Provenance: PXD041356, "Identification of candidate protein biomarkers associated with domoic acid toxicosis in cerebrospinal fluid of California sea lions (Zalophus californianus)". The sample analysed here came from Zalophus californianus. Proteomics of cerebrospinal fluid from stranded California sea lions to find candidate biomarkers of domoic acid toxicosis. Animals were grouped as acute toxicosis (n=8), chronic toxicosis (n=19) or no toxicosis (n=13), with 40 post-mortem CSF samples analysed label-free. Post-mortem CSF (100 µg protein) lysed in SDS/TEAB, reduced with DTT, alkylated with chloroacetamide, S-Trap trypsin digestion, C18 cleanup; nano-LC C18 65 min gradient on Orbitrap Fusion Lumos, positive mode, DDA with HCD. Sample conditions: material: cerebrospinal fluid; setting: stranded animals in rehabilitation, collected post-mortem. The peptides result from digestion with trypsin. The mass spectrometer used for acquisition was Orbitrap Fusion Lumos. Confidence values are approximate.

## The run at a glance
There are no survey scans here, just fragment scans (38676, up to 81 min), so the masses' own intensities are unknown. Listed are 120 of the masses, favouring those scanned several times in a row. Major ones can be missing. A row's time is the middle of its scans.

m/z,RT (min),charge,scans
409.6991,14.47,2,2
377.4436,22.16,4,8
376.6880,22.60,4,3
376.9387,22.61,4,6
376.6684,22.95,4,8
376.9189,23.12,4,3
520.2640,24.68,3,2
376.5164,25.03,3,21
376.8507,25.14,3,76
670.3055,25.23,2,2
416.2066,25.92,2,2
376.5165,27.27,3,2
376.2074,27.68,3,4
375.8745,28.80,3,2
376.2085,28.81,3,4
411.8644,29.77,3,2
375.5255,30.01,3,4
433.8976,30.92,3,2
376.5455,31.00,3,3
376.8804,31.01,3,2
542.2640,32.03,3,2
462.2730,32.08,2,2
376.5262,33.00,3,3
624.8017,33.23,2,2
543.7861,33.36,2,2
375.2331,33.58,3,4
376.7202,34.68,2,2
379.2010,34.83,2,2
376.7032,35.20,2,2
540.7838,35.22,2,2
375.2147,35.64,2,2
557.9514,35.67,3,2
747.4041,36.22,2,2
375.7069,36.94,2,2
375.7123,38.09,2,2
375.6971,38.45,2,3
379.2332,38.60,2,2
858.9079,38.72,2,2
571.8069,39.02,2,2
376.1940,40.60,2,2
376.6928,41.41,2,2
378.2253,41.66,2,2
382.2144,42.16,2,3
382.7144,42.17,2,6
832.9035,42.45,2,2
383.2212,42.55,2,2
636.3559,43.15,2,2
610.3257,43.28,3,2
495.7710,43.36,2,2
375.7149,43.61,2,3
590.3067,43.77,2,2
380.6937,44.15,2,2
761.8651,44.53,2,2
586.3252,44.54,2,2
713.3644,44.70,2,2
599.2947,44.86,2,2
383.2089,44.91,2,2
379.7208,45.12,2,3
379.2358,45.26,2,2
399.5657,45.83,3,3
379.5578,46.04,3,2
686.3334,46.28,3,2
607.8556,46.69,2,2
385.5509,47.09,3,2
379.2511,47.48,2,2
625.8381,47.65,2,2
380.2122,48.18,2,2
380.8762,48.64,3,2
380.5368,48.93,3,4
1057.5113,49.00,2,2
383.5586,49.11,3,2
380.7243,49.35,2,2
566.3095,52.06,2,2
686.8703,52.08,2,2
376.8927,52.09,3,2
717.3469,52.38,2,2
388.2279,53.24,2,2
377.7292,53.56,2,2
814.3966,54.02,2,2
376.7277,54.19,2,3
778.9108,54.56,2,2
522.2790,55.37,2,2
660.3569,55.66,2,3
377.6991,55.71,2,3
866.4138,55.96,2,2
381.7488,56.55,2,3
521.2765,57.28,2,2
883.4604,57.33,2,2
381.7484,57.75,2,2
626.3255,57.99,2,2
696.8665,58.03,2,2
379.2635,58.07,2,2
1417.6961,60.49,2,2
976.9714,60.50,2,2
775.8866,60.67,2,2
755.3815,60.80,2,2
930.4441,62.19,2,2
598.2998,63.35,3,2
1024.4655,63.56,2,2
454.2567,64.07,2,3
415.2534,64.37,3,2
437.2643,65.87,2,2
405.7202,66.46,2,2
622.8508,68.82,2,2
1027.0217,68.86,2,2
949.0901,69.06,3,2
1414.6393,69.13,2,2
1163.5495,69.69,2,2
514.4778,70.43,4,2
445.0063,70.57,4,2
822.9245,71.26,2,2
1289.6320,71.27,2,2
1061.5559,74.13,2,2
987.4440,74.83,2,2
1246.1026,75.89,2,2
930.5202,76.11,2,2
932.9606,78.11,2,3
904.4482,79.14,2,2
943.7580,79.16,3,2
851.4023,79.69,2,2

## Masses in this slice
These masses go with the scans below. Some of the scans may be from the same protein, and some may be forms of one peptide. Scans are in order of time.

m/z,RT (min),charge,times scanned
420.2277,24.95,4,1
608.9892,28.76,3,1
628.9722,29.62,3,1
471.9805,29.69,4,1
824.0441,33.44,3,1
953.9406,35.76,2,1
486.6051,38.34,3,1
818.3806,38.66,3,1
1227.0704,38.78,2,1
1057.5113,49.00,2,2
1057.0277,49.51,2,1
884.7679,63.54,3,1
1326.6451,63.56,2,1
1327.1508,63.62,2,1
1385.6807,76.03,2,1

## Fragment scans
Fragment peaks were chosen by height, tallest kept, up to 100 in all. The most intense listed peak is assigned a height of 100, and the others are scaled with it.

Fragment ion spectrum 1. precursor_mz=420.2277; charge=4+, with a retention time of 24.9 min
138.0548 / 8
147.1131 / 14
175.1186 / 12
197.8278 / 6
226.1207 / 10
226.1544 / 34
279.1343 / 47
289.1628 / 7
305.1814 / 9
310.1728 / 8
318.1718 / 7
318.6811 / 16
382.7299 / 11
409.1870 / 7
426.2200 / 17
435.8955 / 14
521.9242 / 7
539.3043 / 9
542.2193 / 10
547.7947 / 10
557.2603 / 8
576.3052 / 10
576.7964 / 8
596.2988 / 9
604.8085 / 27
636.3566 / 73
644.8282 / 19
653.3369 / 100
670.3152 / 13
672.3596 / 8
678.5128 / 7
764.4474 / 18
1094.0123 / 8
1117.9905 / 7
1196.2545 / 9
Candidate: FPKPGGSQDKPLHNR, very strong, 99%
Matched peaks:
y1: 175.12
y2: 289.16
y3: 426.22
y4: 539.30
y5: 636.36
y5²⁺: 318.68
y6: 764.45
y6²⁺: 382.73
y9²⁺: 547.79
y10²⁺: 576.31
y11²⁺: 604.81
y12²⁺: 653.34
y12³⁺: 435.90
y5-NH3²⁺: 310.17
y11-NH3²⁺: 596.30
y12-NH3²⁺: 644.83
internal PK: 226.15
internal PGGSQD: 542.22

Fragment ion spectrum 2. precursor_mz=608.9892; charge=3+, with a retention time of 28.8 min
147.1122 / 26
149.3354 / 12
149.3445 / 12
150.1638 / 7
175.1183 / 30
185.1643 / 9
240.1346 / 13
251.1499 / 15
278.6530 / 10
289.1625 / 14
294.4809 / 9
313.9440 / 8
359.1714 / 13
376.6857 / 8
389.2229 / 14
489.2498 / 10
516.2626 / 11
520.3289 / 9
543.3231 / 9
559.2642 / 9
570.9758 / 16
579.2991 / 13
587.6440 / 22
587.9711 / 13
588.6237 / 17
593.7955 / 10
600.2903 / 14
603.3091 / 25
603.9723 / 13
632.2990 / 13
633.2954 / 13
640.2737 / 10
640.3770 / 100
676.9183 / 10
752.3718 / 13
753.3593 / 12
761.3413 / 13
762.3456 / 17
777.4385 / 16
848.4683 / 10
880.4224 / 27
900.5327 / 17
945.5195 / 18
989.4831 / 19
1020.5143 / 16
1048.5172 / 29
Candidate: DSRPPAQQPAHPSAPLR, very strong, 99%
Matched peaks:
y1: 175.12
y5: 543.32
y6: 640.38
y7: 777.44
y7²⁺: 389.22
y8: 848.47
y9: 945.52
b3: 359.17
b7: 752.37
b7²⁺: 376.69
b8: 880.42
b9²⁺: 489.25
b10: 1048.52
b12-NH3²⁺: 633.30
a10: 1020.51
p-NH3³⁺: 603.31

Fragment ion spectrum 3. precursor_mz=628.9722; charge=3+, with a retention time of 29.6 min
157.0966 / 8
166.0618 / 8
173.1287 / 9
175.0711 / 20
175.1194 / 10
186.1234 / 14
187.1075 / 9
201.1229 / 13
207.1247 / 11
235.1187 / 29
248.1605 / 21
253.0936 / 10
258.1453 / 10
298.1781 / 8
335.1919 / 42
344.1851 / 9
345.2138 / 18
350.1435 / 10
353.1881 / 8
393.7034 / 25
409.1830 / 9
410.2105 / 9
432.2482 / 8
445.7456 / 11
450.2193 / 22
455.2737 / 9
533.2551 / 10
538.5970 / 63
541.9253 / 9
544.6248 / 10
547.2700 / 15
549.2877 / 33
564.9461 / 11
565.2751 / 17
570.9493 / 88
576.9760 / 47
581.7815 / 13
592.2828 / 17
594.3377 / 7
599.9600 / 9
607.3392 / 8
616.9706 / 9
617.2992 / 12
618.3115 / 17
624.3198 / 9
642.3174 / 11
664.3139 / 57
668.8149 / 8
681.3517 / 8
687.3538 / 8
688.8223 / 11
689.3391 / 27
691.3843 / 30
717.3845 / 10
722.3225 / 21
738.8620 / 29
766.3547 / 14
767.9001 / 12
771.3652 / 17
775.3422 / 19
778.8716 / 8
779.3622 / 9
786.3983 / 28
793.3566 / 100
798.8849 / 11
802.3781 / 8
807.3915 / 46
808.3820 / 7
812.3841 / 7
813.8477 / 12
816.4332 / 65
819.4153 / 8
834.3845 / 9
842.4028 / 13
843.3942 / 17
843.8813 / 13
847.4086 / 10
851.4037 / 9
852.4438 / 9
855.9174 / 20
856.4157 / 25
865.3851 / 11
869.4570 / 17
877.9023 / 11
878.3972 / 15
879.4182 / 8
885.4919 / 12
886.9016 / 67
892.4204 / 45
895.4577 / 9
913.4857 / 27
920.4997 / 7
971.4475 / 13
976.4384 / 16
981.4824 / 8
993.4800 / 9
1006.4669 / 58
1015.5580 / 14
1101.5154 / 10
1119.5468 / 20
Candidate: SSPHDNKLNVEDVDSTK, very strong, 99%
Matched peaks:
y2: 248.16
y3: 335.19
y4: 450.22
y5: 549.29
y6: 664.31
y7: 793.36
y8: 892.42
y9: 1006.47
y10: 1119.55
y12²⁺: 681.35
y13²⁺: 738.86
y14²⁺: 807.39
y14³⁺: 538.60
y15²⁺: 855.92
y15³⁺: 570.95
y16³⁺: 599.96
b2: 175.07
b4: 409.18
b7: 766.35
b9: 993.48
b12²⁺: 668.81
y7-H2O: 775.34
y14-NH3²⁺: 798.88
y15-NH3²⁺: 847.41
b9-NH3: 976.44
internal PHD: 350.14
internal PHDNK: 592.28
y15²⁺ 13C: 856.42
Probably co-isolated: KGDAQAAEAEANEKDEAPAADGVEK (4+, m/z 629.30): b2 186.12, y4 432.25, y5 547.27, y6 618.31, b7 642.32, b8 771.37, y8 786.40, b9 842.40, b10 971.45

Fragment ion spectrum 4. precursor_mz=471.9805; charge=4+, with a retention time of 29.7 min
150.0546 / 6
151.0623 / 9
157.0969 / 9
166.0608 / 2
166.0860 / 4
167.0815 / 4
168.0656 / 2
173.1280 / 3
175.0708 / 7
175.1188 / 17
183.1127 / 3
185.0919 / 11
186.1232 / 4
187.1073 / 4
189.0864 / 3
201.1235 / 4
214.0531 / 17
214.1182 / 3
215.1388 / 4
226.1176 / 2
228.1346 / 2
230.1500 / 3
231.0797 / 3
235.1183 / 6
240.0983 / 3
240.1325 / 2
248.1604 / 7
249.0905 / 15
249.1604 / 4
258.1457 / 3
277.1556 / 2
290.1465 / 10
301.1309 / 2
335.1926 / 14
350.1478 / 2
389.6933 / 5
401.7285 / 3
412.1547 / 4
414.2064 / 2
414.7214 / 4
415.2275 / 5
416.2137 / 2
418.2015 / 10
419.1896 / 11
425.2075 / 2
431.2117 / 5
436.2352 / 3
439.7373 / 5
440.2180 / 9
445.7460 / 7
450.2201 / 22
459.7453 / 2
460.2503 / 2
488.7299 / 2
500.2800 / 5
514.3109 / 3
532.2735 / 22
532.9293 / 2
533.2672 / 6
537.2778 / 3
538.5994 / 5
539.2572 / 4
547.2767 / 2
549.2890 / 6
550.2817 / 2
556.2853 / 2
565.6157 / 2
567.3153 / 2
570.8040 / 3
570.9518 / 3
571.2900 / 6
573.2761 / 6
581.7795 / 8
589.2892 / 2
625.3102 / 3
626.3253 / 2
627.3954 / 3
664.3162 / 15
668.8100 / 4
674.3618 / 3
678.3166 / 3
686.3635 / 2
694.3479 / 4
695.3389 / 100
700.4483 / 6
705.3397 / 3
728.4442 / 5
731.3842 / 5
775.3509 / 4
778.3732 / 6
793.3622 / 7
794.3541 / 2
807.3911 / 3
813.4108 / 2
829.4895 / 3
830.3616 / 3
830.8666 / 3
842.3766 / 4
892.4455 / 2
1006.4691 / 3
The same neutral mass as scan 3, at another charge and at about the same time. The peaks in common include scan 3's y4, y5, y6, y7, y9, y14²⁺, y14³⁺ and y15³⁺.
Candidate: SSPHDNKLNVEDVDSTK, very strong, 99%
Matched peaks:
y2: 248.16
y3: 335.19
y4: 450.22
y5: 549.29
y6: 664.32
y7: 793.36
y9: 1006.47
y14²⁺: 807.39
y14³⁺: 538.60
y15³⁺: 570.95
b2: 175.07
b8²⁺: 440.22
b12²⁺: 668.81
y2-H2O: 230.15
y7-H2O: 775.35
b8-H2O²⁺: 431.21
b9-NH3²⁺: 488.73

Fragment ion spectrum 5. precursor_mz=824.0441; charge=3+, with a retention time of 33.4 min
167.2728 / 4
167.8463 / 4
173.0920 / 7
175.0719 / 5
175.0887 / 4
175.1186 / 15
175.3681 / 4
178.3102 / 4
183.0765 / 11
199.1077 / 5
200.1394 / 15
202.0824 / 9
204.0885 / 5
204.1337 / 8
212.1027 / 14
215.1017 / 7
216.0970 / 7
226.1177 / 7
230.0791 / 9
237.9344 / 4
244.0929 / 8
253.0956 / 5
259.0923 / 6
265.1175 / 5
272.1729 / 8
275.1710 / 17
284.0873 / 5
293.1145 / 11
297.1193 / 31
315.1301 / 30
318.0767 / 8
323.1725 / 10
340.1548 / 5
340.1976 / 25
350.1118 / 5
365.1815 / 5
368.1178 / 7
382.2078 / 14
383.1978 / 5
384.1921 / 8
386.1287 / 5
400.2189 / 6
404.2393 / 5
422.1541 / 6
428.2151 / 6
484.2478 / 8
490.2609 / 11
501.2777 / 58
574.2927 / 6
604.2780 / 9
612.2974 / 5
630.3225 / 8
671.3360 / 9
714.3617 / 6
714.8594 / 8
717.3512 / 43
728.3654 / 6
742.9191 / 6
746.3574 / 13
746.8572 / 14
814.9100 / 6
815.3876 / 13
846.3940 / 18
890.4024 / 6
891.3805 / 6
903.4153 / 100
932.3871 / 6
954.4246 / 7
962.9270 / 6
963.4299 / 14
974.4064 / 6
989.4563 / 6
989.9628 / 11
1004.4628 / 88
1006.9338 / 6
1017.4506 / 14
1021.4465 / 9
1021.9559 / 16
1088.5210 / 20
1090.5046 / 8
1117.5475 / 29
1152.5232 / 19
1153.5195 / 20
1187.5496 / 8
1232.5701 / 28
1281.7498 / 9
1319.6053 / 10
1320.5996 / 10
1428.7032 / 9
Candidate: EANIYEEEPNKPTSM(+15.99)TESQAGK as its M+1 isotope, strong, 85%; else something else, very weak, 15%
Matched peaks:
y2: 204.13
y3: 275.17
y5: 490.26
y9: 954.42
y11: 1152.52
y14²⁺: 746.36
y18²⁺: 1021.45
b3: 315.13
b4: 428.22
y11-CH4SO: 1088.52
y14-CH4SO²⁺: 714.36
y18-CH4SO²⁺: 989.46
b2-H2O: 183.08
b3-H2O: 297.12
a2: 173.09
a4: 400.22
y14-CH4SO²⁺ 13C: 714.86
y14²⁺ 13C: 746.86
y18-CH4SO²⁺ 13C: 989.96
y18²⁺ 13C: 1021.96
y11 13C: 1153.52

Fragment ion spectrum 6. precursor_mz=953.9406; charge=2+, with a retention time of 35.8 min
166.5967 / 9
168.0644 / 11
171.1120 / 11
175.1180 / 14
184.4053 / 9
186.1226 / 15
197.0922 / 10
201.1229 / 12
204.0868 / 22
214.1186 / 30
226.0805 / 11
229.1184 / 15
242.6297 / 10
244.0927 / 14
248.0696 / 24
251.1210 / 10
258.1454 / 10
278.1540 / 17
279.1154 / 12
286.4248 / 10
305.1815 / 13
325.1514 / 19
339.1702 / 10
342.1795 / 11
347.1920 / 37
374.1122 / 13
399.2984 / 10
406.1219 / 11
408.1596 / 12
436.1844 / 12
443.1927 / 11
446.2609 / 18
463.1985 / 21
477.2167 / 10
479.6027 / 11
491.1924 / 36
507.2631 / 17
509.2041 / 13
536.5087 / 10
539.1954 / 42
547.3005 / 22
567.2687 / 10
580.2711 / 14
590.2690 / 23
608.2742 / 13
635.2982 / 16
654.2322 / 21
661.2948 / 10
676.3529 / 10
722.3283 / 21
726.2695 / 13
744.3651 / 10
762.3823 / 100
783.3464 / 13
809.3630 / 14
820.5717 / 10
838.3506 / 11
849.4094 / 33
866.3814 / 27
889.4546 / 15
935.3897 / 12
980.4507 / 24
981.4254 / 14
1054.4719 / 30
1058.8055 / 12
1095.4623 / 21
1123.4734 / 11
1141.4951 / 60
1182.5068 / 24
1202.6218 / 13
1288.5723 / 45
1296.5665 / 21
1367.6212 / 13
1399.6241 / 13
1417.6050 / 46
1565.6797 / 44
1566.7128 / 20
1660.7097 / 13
Candidate: VNQPTANSDMSPGTTQMK, very strong, 99%
Matched peaks:
y2: 278.15
y4: 507.26
y7: 762.38
y8: 849.41
y9: 980.45
y10: 1095.46
y11: 1182.51
y12: 1296.57
y15: 1565.68
y15²⁺: 783.35
b2: 214.12
b3: 342.18
y7-H2O: 744.37
b2-NH3: 197.09
b3-NH3: 325.15
a2: 186.12
Probably co-isolated: SC(+57.02)SGVEFSTSGSSNTDTGK (2+, m/z 954.40): b2 248.07, y3 305.18, b5 491.19, y6 635.30, y7 722.33, y8 809.36, y9 866.38, y12 1141.50, y14 1417.61

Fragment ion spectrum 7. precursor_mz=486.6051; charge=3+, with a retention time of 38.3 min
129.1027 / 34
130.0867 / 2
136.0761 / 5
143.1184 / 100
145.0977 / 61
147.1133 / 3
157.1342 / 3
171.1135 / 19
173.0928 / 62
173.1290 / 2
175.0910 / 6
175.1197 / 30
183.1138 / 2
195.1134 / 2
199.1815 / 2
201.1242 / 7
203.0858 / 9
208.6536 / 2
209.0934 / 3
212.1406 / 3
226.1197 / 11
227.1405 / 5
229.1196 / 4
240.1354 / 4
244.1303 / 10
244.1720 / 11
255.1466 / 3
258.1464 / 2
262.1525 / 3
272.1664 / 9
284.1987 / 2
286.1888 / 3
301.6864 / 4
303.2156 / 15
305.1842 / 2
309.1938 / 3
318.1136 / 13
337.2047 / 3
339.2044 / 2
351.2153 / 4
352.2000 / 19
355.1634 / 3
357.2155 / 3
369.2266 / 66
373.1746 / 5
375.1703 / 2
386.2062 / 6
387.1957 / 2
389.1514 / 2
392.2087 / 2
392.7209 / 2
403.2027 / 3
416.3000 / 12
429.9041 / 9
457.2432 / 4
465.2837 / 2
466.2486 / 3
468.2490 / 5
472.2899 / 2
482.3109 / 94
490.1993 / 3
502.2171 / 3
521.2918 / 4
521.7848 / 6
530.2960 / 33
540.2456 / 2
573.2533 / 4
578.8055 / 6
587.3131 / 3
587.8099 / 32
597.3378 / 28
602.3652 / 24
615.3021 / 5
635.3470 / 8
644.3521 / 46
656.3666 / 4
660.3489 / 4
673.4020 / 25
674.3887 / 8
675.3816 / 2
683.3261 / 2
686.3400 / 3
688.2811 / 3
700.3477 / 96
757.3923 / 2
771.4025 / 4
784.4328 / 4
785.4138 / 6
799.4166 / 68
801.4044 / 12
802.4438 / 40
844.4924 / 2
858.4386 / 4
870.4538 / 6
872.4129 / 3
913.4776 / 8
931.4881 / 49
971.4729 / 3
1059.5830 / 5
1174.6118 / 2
Candidate: GILDKEEADAIKR, very strong, 99%
Matched peaks:
y1: 175.12
y2: 303.22
y3: 416.30
y3²⁺: 208.65
y4²⁺: 244.17
y5: 602.37
y5²⁺: 301.69
y6: 673.40
y6²⁺: 337.20
y7: 802.44
y8: 931.49
y8²⁺: 466.25
y9: 1059.58
y9²⁺: 530.30
y10: 1174.61
y10²⁺: 587.81
y10³⁺: 392.21
y11²⁺: 644.35
y11³⁺: 429.90
b2: 171.11
b3: 284.20
b6: 656.37
b7: 785.41
b9: 971.47
y2-NH3: 286.19
y7-H2O: 784.43
y7-H2O²⁺: 392.72
y8-H2O: 913.48
y8-H2O²⁺: 457.24
y9-H2O²⁺: 521.29
y9-NH3²⁺: 521.78
y10-H2O²⁺: 578.81
y11-H2O²⁺: 635.35
a2: 143.12
internal LD-CO: 201.12
internal LD: 229.12
internal KE-H2O: 240.14
internal DK: 244.13
internal KE: 258.15
internal DKE-H2O: 355.16
internal LDK: 357.22
internal DKE: 373.17
internal DKEE: 502.22

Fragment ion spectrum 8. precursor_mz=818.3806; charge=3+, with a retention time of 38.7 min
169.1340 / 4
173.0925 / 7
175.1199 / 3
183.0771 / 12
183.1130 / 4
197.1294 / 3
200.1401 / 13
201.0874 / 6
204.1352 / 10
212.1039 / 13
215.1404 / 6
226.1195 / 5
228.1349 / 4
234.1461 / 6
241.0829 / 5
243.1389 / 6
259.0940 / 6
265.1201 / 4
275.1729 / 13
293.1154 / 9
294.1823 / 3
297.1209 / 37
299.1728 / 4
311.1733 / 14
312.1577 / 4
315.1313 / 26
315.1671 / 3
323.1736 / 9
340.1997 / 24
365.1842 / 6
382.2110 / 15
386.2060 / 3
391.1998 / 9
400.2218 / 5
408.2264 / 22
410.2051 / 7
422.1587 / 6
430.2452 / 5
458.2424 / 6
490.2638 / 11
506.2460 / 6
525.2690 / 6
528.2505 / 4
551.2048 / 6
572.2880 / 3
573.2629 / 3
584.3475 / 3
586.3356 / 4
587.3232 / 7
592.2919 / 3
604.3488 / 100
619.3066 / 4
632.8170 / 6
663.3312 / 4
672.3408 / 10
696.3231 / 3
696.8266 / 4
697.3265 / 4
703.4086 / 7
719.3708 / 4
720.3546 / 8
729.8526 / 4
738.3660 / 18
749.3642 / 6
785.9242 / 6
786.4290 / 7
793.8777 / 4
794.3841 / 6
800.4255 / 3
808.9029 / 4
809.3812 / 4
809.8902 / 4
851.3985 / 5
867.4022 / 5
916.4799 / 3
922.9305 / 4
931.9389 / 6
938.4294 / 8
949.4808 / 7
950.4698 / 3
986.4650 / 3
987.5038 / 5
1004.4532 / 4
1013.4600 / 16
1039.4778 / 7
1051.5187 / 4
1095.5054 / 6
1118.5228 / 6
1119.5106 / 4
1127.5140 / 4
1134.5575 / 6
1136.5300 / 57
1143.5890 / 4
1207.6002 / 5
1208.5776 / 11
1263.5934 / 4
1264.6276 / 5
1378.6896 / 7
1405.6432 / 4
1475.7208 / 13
Candidate: EANIYEEEPNKPTSMTESQAGK, very strong, 99%
Matched peaks:
y2: 204.14
y3: 275.17
y5: 490.26
y6: 619.31
y7: 720.35
y8: 851.40
y9: 938.43
y10: 1039.48
y11: 1136.53
y12: 1264.63
y12²⁺: 632.82
y14: 1475.72
y14²⁺: 738.37
y17²⁺: 931.94
y18²⁺: 1013.46
b2: 201.09
b3: 315.13
y4-NH3: 386.21
y11-H2O: 1118.52
y11-NH3: 1119.51
y14-NH3²⁺: 729.85
y15-H2O²⁺: 793.88
y17-H2O²⁺: 922.93
y18-H2O²⁺: 1004.45
b2-H2O: 183.08
b3-H2O: 297.12
b4-H2O: 410.21
a2: 173.09
internal ANI: 299.17
internal PNK: 340.20
internal NIY: 391.20
internal YEE: 422.16
internal YEEE: 551.20
y15-H2O²⁺ 13C: 794.38

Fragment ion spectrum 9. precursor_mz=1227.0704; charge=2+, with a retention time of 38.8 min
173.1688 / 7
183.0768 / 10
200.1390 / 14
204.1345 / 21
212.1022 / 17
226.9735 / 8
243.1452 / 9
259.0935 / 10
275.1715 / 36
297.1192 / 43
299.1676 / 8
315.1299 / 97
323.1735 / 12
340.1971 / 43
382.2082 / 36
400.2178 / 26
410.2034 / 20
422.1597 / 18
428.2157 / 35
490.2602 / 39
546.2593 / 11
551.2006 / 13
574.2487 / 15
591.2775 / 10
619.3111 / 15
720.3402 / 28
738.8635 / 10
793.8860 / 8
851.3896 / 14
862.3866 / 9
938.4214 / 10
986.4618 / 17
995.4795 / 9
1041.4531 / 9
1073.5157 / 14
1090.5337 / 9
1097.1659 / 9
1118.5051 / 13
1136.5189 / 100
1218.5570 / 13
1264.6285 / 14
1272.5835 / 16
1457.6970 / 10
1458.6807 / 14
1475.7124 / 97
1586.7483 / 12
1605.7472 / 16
The same neutral mass as scan 8, at another charge and at about the same time. Recurring here: scan 8's y5, y6, y7, y8, y9, y11, y12 and y14.
Candidate: EANIYEEEPNKPTSMTESQAGK, very strong, 99%
Matched peaks:
y2: 204.13
y3: 275.17
y5: 490.26
y6: 619.31
y7: 720.34
y8: 851.39
y9: 938.42
y11: 1136.52
y12: 1264.63
y14: 1475.71
b3: 315.13
b4: 428.22
b5: 591.28
y11-H2O: 1118.51
y14-H2O: 1457.70
y14-NH3: 1458.68
y15-H2O: 1586.75
y15-H2O²⁺: 793.89
b2-H2O: 183.08
b3-H2O: 297.12
b4-H2O: 410.20
b5-NH3: 574.25
a4: 400.22
p-NH3²⁺: 1218.56
internal PN: 212.10
internal NK: 243.15
internal EE: 259.09
internal PNK: 340.20
internal YEEE: 551.20

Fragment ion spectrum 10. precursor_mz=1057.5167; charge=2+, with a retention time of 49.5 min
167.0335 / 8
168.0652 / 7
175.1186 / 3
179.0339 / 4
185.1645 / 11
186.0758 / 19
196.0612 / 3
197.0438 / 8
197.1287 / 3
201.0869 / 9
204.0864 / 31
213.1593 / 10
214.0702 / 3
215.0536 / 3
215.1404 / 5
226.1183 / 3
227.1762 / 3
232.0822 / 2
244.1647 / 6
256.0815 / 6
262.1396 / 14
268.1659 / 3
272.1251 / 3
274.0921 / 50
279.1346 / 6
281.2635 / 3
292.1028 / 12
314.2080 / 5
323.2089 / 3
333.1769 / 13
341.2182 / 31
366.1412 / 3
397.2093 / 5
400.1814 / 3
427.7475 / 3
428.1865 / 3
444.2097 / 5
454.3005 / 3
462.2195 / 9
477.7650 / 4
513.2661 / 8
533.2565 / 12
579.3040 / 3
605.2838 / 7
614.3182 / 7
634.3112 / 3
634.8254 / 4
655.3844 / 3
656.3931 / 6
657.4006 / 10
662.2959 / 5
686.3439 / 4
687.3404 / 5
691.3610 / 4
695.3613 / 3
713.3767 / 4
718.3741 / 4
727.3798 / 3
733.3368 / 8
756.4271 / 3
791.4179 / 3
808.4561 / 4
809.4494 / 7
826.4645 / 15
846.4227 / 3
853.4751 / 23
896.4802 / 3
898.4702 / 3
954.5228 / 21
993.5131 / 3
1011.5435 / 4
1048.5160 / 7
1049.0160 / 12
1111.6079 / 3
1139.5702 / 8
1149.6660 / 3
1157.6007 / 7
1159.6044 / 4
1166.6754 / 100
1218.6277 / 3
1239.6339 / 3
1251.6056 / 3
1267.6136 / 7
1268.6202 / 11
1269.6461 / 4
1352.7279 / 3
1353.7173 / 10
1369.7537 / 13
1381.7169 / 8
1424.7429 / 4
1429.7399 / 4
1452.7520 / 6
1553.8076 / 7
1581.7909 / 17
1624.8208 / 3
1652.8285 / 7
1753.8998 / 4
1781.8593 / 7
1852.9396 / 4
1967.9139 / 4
Candidate: ELSAERPLNEQ(+0.98)IAEAEADK, strong, 95%; else ELSAERPLN(+0.98)EQIAEAEADK, very weak, 5%
Matched peaks for the first candidate:
y2: 262.14
y3: 333.18
y4: 462.22
y5: 533.26
y6: 662.30
y7: 733.34
y8: 846.42
b6: 686.34
b8: 896.48
b10: 1139.57
b11: 1268.62
b12: 1381.72
b12²⁺: 691.36
b13: 1452.75
b14: 1581.79
b15: 1652.83
b16: 1781.86
b18: 1967.91
y4-H2O: 444.21
b9-NH3: 993.51
b11-NH3: 1251.61
a2: 215.14
a13: 1424.74
a15: 1624.82
p-H2O²⁺: 1048.52
p-NH3²⁺: 1049.02
internal AEA: 272.13

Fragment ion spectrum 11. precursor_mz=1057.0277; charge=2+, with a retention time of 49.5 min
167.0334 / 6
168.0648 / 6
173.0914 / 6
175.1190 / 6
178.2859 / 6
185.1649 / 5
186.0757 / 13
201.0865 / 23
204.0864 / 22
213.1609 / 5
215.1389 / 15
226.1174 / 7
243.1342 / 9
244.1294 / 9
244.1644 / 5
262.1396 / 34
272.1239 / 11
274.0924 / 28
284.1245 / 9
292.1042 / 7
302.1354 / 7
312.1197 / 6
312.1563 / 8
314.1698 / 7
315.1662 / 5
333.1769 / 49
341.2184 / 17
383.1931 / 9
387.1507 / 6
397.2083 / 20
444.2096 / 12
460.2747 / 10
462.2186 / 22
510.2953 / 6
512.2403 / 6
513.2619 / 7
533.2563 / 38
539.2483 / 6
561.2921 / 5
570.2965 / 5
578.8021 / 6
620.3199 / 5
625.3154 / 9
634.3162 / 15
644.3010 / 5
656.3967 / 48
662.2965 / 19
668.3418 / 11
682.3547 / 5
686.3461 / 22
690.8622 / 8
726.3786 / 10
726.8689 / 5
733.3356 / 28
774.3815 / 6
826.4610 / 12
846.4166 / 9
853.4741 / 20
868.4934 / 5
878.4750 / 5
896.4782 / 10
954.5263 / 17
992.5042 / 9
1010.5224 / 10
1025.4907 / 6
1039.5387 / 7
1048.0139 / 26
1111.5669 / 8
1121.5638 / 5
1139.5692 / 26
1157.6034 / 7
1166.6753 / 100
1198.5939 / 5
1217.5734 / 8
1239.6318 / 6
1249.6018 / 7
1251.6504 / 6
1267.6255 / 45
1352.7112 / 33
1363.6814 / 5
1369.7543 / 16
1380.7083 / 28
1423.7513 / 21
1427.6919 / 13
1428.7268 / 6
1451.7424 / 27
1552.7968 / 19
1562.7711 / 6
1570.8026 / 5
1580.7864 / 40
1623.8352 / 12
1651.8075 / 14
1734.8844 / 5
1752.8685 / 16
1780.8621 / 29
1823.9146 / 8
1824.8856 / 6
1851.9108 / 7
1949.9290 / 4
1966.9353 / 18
Relative to scan 10, the neutral mass is about 0.98 Da lighter. Shared peaks include that scan's b10, y2, y3, y4, y5, y6, y7 and y8. Moved by the same mass, divided by the ion's charge: that scan's b11 to 1267.63, b12²⁺ to 690.86, b13 to 1451.74, b14 to 1580.79, b16 to 1780.86.
Candidate: ELSAERPLNEQIAEAEADK, very strong, 99%
Matched peaks:
y2: 262.14
y3: 333.18
y4: 462.22
y5: 533.26
y6: 662.30
y7: 733.34
y8: 846.42
y11: 1217.57
y13: 1427.69
y18²⁺: 992.50
b2: 243.13
b6: 686.35
b8: 896.48
b9: 1010.52
b10: 1139.57
b10²⁺: 570.30
b11: 1267.63
b11²⁺: 634.32
b12: 1380.71
b12²⁺: 690.86
b13: 1451.74
b13²⁺: 726.38
b14: 1580.79
b15: 1651.81
b16: 1780.86
b17: 1851.91
b18: 1966.94
y2-H2O: 244.13
y3-H2O: 315.17
y4-H2O: 444.21
b3-H2O: 312.16
b4-H2O: 383.19
b5-H2O: 512.24
b6-H2O: 668.34
b8-H2O: 878.48
b10-H2O: 1121.56
b11-H2O: 1249.60
b11-H2O²⁺: 625.32
b12-NH3: 1363.68
b12-NH3²⁺: 682.35
b14-H2O: 1562.77
b18-NH3: 1949.93
a2: 215.14
a8: 868.49
a10: 1111.57
a11: 1239.63
a12: 1352.71
a13: 1423.75
a14: 1552.80
a15: 1623.84
a16: 1752.87
a17: 1823.91
p-H2O²⁺: 1048.01
internal AE-CO: 173.09
internal AE: 201.09
internal AEA: 272.12
internal IAE: 314.17
internal AEAD: 387.15

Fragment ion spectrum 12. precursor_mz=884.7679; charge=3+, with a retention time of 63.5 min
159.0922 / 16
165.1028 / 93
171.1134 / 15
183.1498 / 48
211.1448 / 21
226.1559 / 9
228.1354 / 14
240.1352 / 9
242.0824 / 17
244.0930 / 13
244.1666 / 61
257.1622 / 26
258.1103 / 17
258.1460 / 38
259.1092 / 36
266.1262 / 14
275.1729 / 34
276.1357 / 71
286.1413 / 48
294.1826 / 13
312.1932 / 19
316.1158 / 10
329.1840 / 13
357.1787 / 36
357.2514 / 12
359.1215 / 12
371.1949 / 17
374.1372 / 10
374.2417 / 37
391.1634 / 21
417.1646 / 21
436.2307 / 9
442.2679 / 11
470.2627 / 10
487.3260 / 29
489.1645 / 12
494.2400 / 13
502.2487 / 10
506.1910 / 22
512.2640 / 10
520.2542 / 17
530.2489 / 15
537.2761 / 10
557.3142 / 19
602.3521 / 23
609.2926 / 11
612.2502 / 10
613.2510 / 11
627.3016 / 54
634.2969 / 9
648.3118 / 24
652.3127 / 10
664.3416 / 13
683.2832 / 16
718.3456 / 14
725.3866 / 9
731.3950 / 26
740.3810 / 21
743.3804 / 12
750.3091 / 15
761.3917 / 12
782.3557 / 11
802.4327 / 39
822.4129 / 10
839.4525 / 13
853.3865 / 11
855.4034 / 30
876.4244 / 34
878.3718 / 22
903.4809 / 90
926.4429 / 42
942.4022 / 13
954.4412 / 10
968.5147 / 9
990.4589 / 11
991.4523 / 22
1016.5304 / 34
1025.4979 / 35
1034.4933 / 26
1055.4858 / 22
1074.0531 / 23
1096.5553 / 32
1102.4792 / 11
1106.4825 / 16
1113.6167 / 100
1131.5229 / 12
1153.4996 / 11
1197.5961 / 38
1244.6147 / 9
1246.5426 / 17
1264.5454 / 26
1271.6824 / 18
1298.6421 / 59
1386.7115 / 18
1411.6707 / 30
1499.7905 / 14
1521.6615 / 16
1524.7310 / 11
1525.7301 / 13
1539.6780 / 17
Candidate: FQDDPDGLHQLDGTPLTAEDIVQK, very strong, 99%
Matched peaks:
y2: 275.17
y3: 374.24
y4: 487.33
y4²⁺: 244.17
y5: 602.35
y6: 731.40
y7: 802.43
y8: 903.48
y10: 1113.62
y10²⁺: 557.31
y12: 1271.68
y13: 1386.71
y14: 1499.79
y20²⁺: 1074.05
b2: 276.14
b3: 391.16
b4: 506.19
b10: 1153.50
b14: 1539.68
y2-H2O: 257.16
y2-NH3: 258.15
y19-H2O²⁺: 1016.53
b2-NH3: 259.11
b3-NH3: 374.14
b4-NH3: 489.16
b14-H2O: 1521.66
b21-NH3²⁺: 1131.52
internal TPL-H2O: 294.18
internal TPL: 312.19
internal AED: 316.12
internal QDD: 359.12
internal TAED: 417.16
internal GLHQ: 436.23
internal HQLD: 494.24
internal PDGLH: 520.25
internal PLTAED: 627.30
internal PDGLHQ: 648.31
Probably co-isolated: VADALTTAVAHMDDLPK (2+, m/z 884.45): b2 171.11, b3 286.14, b4 357.18, y3 357.25, b5 470.26, y6 718.35, y7 855.40, y8 926.44, y10 1096.56, y11 1197.60, y12 1298.64

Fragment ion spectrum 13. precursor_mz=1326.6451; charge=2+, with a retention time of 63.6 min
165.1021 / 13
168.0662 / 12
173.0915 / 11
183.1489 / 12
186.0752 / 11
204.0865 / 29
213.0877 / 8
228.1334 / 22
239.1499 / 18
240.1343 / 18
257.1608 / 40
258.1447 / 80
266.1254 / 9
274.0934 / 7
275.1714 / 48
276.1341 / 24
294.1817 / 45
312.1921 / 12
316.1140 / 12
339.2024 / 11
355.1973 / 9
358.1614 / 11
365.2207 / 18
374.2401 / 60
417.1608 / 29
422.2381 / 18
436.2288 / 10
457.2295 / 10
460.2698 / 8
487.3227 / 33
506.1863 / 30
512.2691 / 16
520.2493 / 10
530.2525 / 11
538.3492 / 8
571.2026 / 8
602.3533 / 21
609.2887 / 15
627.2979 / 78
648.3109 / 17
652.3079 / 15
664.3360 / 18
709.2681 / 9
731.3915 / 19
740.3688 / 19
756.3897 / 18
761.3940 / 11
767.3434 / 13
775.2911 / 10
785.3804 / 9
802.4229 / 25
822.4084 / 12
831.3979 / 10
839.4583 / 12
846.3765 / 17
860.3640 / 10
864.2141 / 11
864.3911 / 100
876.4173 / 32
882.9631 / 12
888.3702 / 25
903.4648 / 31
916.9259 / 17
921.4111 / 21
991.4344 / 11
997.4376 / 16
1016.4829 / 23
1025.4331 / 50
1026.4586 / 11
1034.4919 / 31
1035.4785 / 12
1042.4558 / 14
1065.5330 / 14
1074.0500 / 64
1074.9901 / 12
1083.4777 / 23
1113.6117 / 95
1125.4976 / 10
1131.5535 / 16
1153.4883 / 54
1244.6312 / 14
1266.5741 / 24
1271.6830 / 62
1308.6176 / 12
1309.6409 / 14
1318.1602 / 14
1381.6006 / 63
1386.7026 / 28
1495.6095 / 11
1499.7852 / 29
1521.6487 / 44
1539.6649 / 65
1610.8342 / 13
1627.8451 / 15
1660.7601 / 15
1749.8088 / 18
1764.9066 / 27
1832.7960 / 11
The same neutral mass as scan 12, at another charge and at about the same time. Shared peaks include scan 12's y6, y7, y8, y10, y12, y13, y14 and y20²⁺.
Candidate: FQDDPDGLHQLDGTPLTAEDIVQK, very strong, 99%
Matched peaks:
y2: 275.17
y3: 374.24
y4: 487.32
y5: 602.35
y6: 731.39
y7: 802.42
y8: 903.46
y10: 1113.61
y12: 1271.68
y13: 1386.70
y14: 1499.79
y15: 1627.85
y16: 1764.91
y16²⁺: 882.96
y20²⁺: 1074.05
y21²⁺: 1131.55
b2: 276.13
b4: 506.19
b7: 775.29
b8: 888.37
b9: 1025.43
b10: 1153.49
b11: 1266.57
b12: 1381.60
b14: 1539.66
b16: 1749.81
b20²⁺: 1083.48
y2-H2O: 257.16
y2-NH3: 258.14
y15-NH3: 1610.83
y20-NH3²⁺: 1065.53
b14-H2O: 1521.65
b17-H2O²⁺: 916.93
a9: 997.44
a10: 1125.50
internal TA: 173.09
internal DP: 213.09
internal VQ: 228.13
internal HQ: 266.13
internal TPL-H2O: 294.18
internal TPL: 312.19
internal AED: 316.11
internal EDI: 358.16
internal TAED: 417.16
internal GLHQ: 436.23
internal EDIV: 457.23
internal PLTAE: 512.27
internal PDGLH: 520.25
internal PLTAED: 627.30
internal PDGLHQ: 648.31

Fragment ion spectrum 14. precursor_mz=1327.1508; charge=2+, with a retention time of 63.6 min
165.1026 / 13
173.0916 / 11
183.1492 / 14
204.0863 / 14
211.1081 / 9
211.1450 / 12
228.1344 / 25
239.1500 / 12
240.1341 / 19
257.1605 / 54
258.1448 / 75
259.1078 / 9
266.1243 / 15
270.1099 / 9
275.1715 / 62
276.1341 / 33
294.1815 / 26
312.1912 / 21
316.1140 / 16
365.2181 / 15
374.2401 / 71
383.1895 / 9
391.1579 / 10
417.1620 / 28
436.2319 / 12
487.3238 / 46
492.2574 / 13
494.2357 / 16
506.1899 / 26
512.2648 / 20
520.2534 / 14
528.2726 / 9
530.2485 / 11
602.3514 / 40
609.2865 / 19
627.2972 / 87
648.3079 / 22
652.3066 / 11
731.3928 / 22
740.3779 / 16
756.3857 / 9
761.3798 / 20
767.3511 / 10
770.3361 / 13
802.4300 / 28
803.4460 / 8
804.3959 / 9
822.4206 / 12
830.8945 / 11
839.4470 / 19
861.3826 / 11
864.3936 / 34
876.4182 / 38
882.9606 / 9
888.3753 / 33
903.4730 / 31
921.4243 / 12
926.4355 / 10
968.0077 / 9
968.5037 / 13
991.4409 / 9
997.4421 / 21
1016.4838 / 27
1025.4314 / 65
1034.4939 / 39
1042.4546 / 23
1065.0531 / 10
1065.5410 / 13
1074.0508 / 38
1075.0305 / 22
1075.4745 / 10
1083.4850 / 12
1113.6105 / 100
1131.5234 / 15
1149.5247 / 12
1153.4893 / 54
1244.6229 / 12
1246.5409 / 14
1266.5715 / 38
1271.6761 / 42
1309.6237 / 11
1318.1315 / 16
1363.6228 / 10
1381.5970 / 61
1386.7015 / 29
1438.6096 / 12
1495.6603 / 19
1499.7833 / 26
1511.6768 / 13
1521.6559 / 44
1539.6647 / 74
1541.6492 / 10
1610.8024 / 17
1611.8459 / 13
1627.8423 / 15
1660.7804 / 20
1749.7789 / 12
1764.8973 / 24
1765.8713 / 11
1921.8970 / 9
Candidate: FQDDPDGLHQLDGTPLTAEDIVQK as its M+1 isotope, very strong, 99%
Matched peaks:
y2: 275.17
y3: 374.24
y4: 487.32
y5: 602.35
y6: 731.39
y7: 802.43
y8: 903.47
y10: 1113.61
y12: 1271.68
y13: 1386.70
y14: 1499.78
y15: 1627.84
y16: 1764.90
y16²⁺: 882.96
y18²⁺: 968.01
y20²⁺: 1074.05
b2: 276.13
b3: 391.16
b4: 506.19
b8: 888.38
b9: 1025.43
b10: 1153.49
b11: 1266.57
b12: 1381.60
b13: 1438.61
b14: 1539.66
b14²⁺: 770.34
b16: 1749.78
b18: 1921.90
b20²⁺: 1083.49
y2-H2O: 257.16
y2-NH3: 258.14
y15-NH3: 1610.80
y20-H2O²⁺: 1065.05
y20-NH3²⁺: 1065.54
b2-NH3: 259.11
b14-H2O: 1521.66
b21-NH3²⁺: 1131.52
a9: 997.44
a14: 1511.68
p-NH3²⁺: 1318.13
internal TA: 173.09
internal PL-CO: 183.15
internal PL: 211.15
internal VQ: 228.13
internal HQ: 266.12
internal PDG: 270.11
internal TPL-H2O: 294.18
internal TPL: 312.19
internal AED: 316.11
internal PDGL: 383.19
internal TAED: 417.16
internal GLHQ: 436.23
internal HQLD: 494.24
internal PDGLH: 520.25
internal PLTAED: 627.30
internal PDGLHQ: 648.31
y18²⁺ 13C: 968.50

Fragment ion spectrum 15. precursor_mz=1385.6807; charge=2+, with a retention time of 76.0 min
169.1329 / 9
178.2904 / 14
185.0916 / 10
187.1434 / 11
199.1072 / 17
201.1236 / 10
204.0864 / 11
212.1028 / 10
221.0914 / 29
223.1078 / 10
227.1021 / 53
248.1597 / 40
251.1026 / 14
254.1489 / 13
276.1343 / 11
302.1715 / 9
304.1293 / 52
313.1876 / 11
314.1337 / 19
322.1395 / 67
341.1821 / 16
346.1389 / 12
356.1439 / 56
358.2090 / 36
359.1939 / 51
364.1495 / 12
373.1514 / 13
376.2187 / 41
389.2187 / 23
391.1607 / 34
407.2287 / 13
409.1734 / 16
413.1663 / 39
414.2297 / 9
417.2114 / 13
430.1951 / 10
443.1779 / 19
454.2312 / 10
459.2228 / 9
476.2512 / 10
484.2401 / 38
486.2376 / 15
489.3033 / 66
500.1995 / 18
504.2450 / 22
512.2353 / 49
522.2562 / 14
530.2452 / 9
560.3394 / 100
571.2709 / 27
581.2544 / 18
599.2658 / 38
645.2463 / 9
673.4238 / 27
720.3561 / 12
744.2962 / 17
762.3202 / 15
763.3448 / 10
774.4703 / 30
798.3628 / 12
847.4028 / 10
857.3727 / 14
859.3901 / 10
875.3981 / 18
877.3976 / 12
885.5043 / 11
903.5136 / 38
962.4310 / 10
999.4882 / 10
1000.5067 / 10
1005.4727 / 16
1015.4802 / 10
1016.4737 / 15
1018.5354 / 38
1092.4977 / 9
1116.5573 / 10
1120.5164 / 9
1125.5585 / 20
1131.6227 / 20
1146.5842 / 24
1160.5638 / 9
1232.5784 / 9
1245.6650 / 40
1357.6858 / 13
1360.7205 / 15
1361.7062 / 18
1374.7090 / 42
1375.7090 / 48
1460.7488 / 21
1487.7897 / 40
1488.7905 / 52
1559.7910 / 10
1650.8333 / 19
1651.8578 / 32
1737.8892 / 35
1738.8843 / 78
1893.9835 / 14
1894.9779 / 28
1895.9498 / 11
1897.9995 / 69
Candidate: YGTISPEEGVSYLENLDETIALQTK, strong, 90%
Matched peaks:
y2: 248.16
y3: 376.22
y4: 489.30
y5: 560.34
y6: 673.42
y7: 774.47
y8: 903.51
y9: 1018.54
y10: 1131.62
y11: 1245.67
y12: 1374.71
y13: 1487.79
y15: 1737.89
y17: 1893.98
b2: 221.09
b3: 322.14
b5: 522.26
b8: 877.40
b11: 1120.52
y3-H2O: 358.21
y3-NH3: 359.19
y8-H2O: 885.50
y12-NH3: 1357.69
y20-NH3²⁺: 1116.56
b3-H2O: 304.13
b4-H2O: 417.21
b5-H2O: 504.25
b8-H2O: 859.39
b10-H2O: 1015.48
internal SP: 185.09
internal PE-CO: 199.11
internal IS: 201.12
internal SY-CO: 223.11
internal PE: 227.10
internal SY: 251.10
internal TIS: 302.17
internal ALQ: 313.19
internal SPE: 314.13
internal PEE: 356.14
internal PEEG: 413.17
internal SPEE: 443.18
internal PEEGV: 512.24
internal PEEGVS: 599.27
y12 13C: 1375.71
y13 13C: 1488.79
y17 13C: 1894.98

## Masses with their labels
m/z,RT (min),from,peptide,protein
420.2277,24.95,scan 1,FPKPGGSQDKPLHNR,SCG3
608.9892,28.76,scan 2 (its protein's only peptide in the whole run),DSRPPAQQPAHPSAPLR,KATNB1 (rests on one peptide)
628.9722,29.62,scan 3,SSPHDNKLNVEDVDSTK,SCG3
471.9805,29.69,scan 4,SSPHDNKLNVEDVDSTK,SCG3
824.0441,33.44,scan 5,EANIYEEEPNKPTSM(+15.99)TESQAGK as its M+1 isotope,SCG3
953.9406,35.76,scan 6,VNQPTANSDMSPGTTQMK,GPR158
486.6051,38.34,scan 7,GILDKEEADAIKR,SCG3
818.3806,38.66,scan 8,EANIYEEEPNKPTSMTESQAGK,SCG3
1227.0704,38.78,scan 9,EANIYEEEPNKPTSMTESQAGK,SCG3
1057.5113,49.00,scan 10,ELSAERPLNEQ(+0.98)IAEAEADK (site uncertain),SCG3
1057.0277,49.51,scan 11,ELSAERPLNEQIAEAEADK,SCG3
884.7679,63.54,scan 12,FQDDPDGLHQLDGTPLTAEDIVQK,SCG3
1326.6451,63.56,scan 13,FQDDPDGLHQLDGTPLTAEDIVQK,SCG3
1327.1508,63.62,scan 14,FQDDPDGLHQLDGTPLTAEDIVQK as its M+1 isotope,SCG3
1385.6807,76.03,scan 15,YGTISPEEGVSYLENLDETIALQTK,SCG3

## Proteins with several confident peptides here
- Scans 1, 3, 4, 5, 7, 8, 9, 10, 11, 12, 13, 14 and 15: 7 peptides of Secretogranin-3 (SCG3, A0A6J2AZ47). These scans cover residues 23-56, 109-125, 144-167, 217-238, 329-353 and 462-474 of its 479 residues.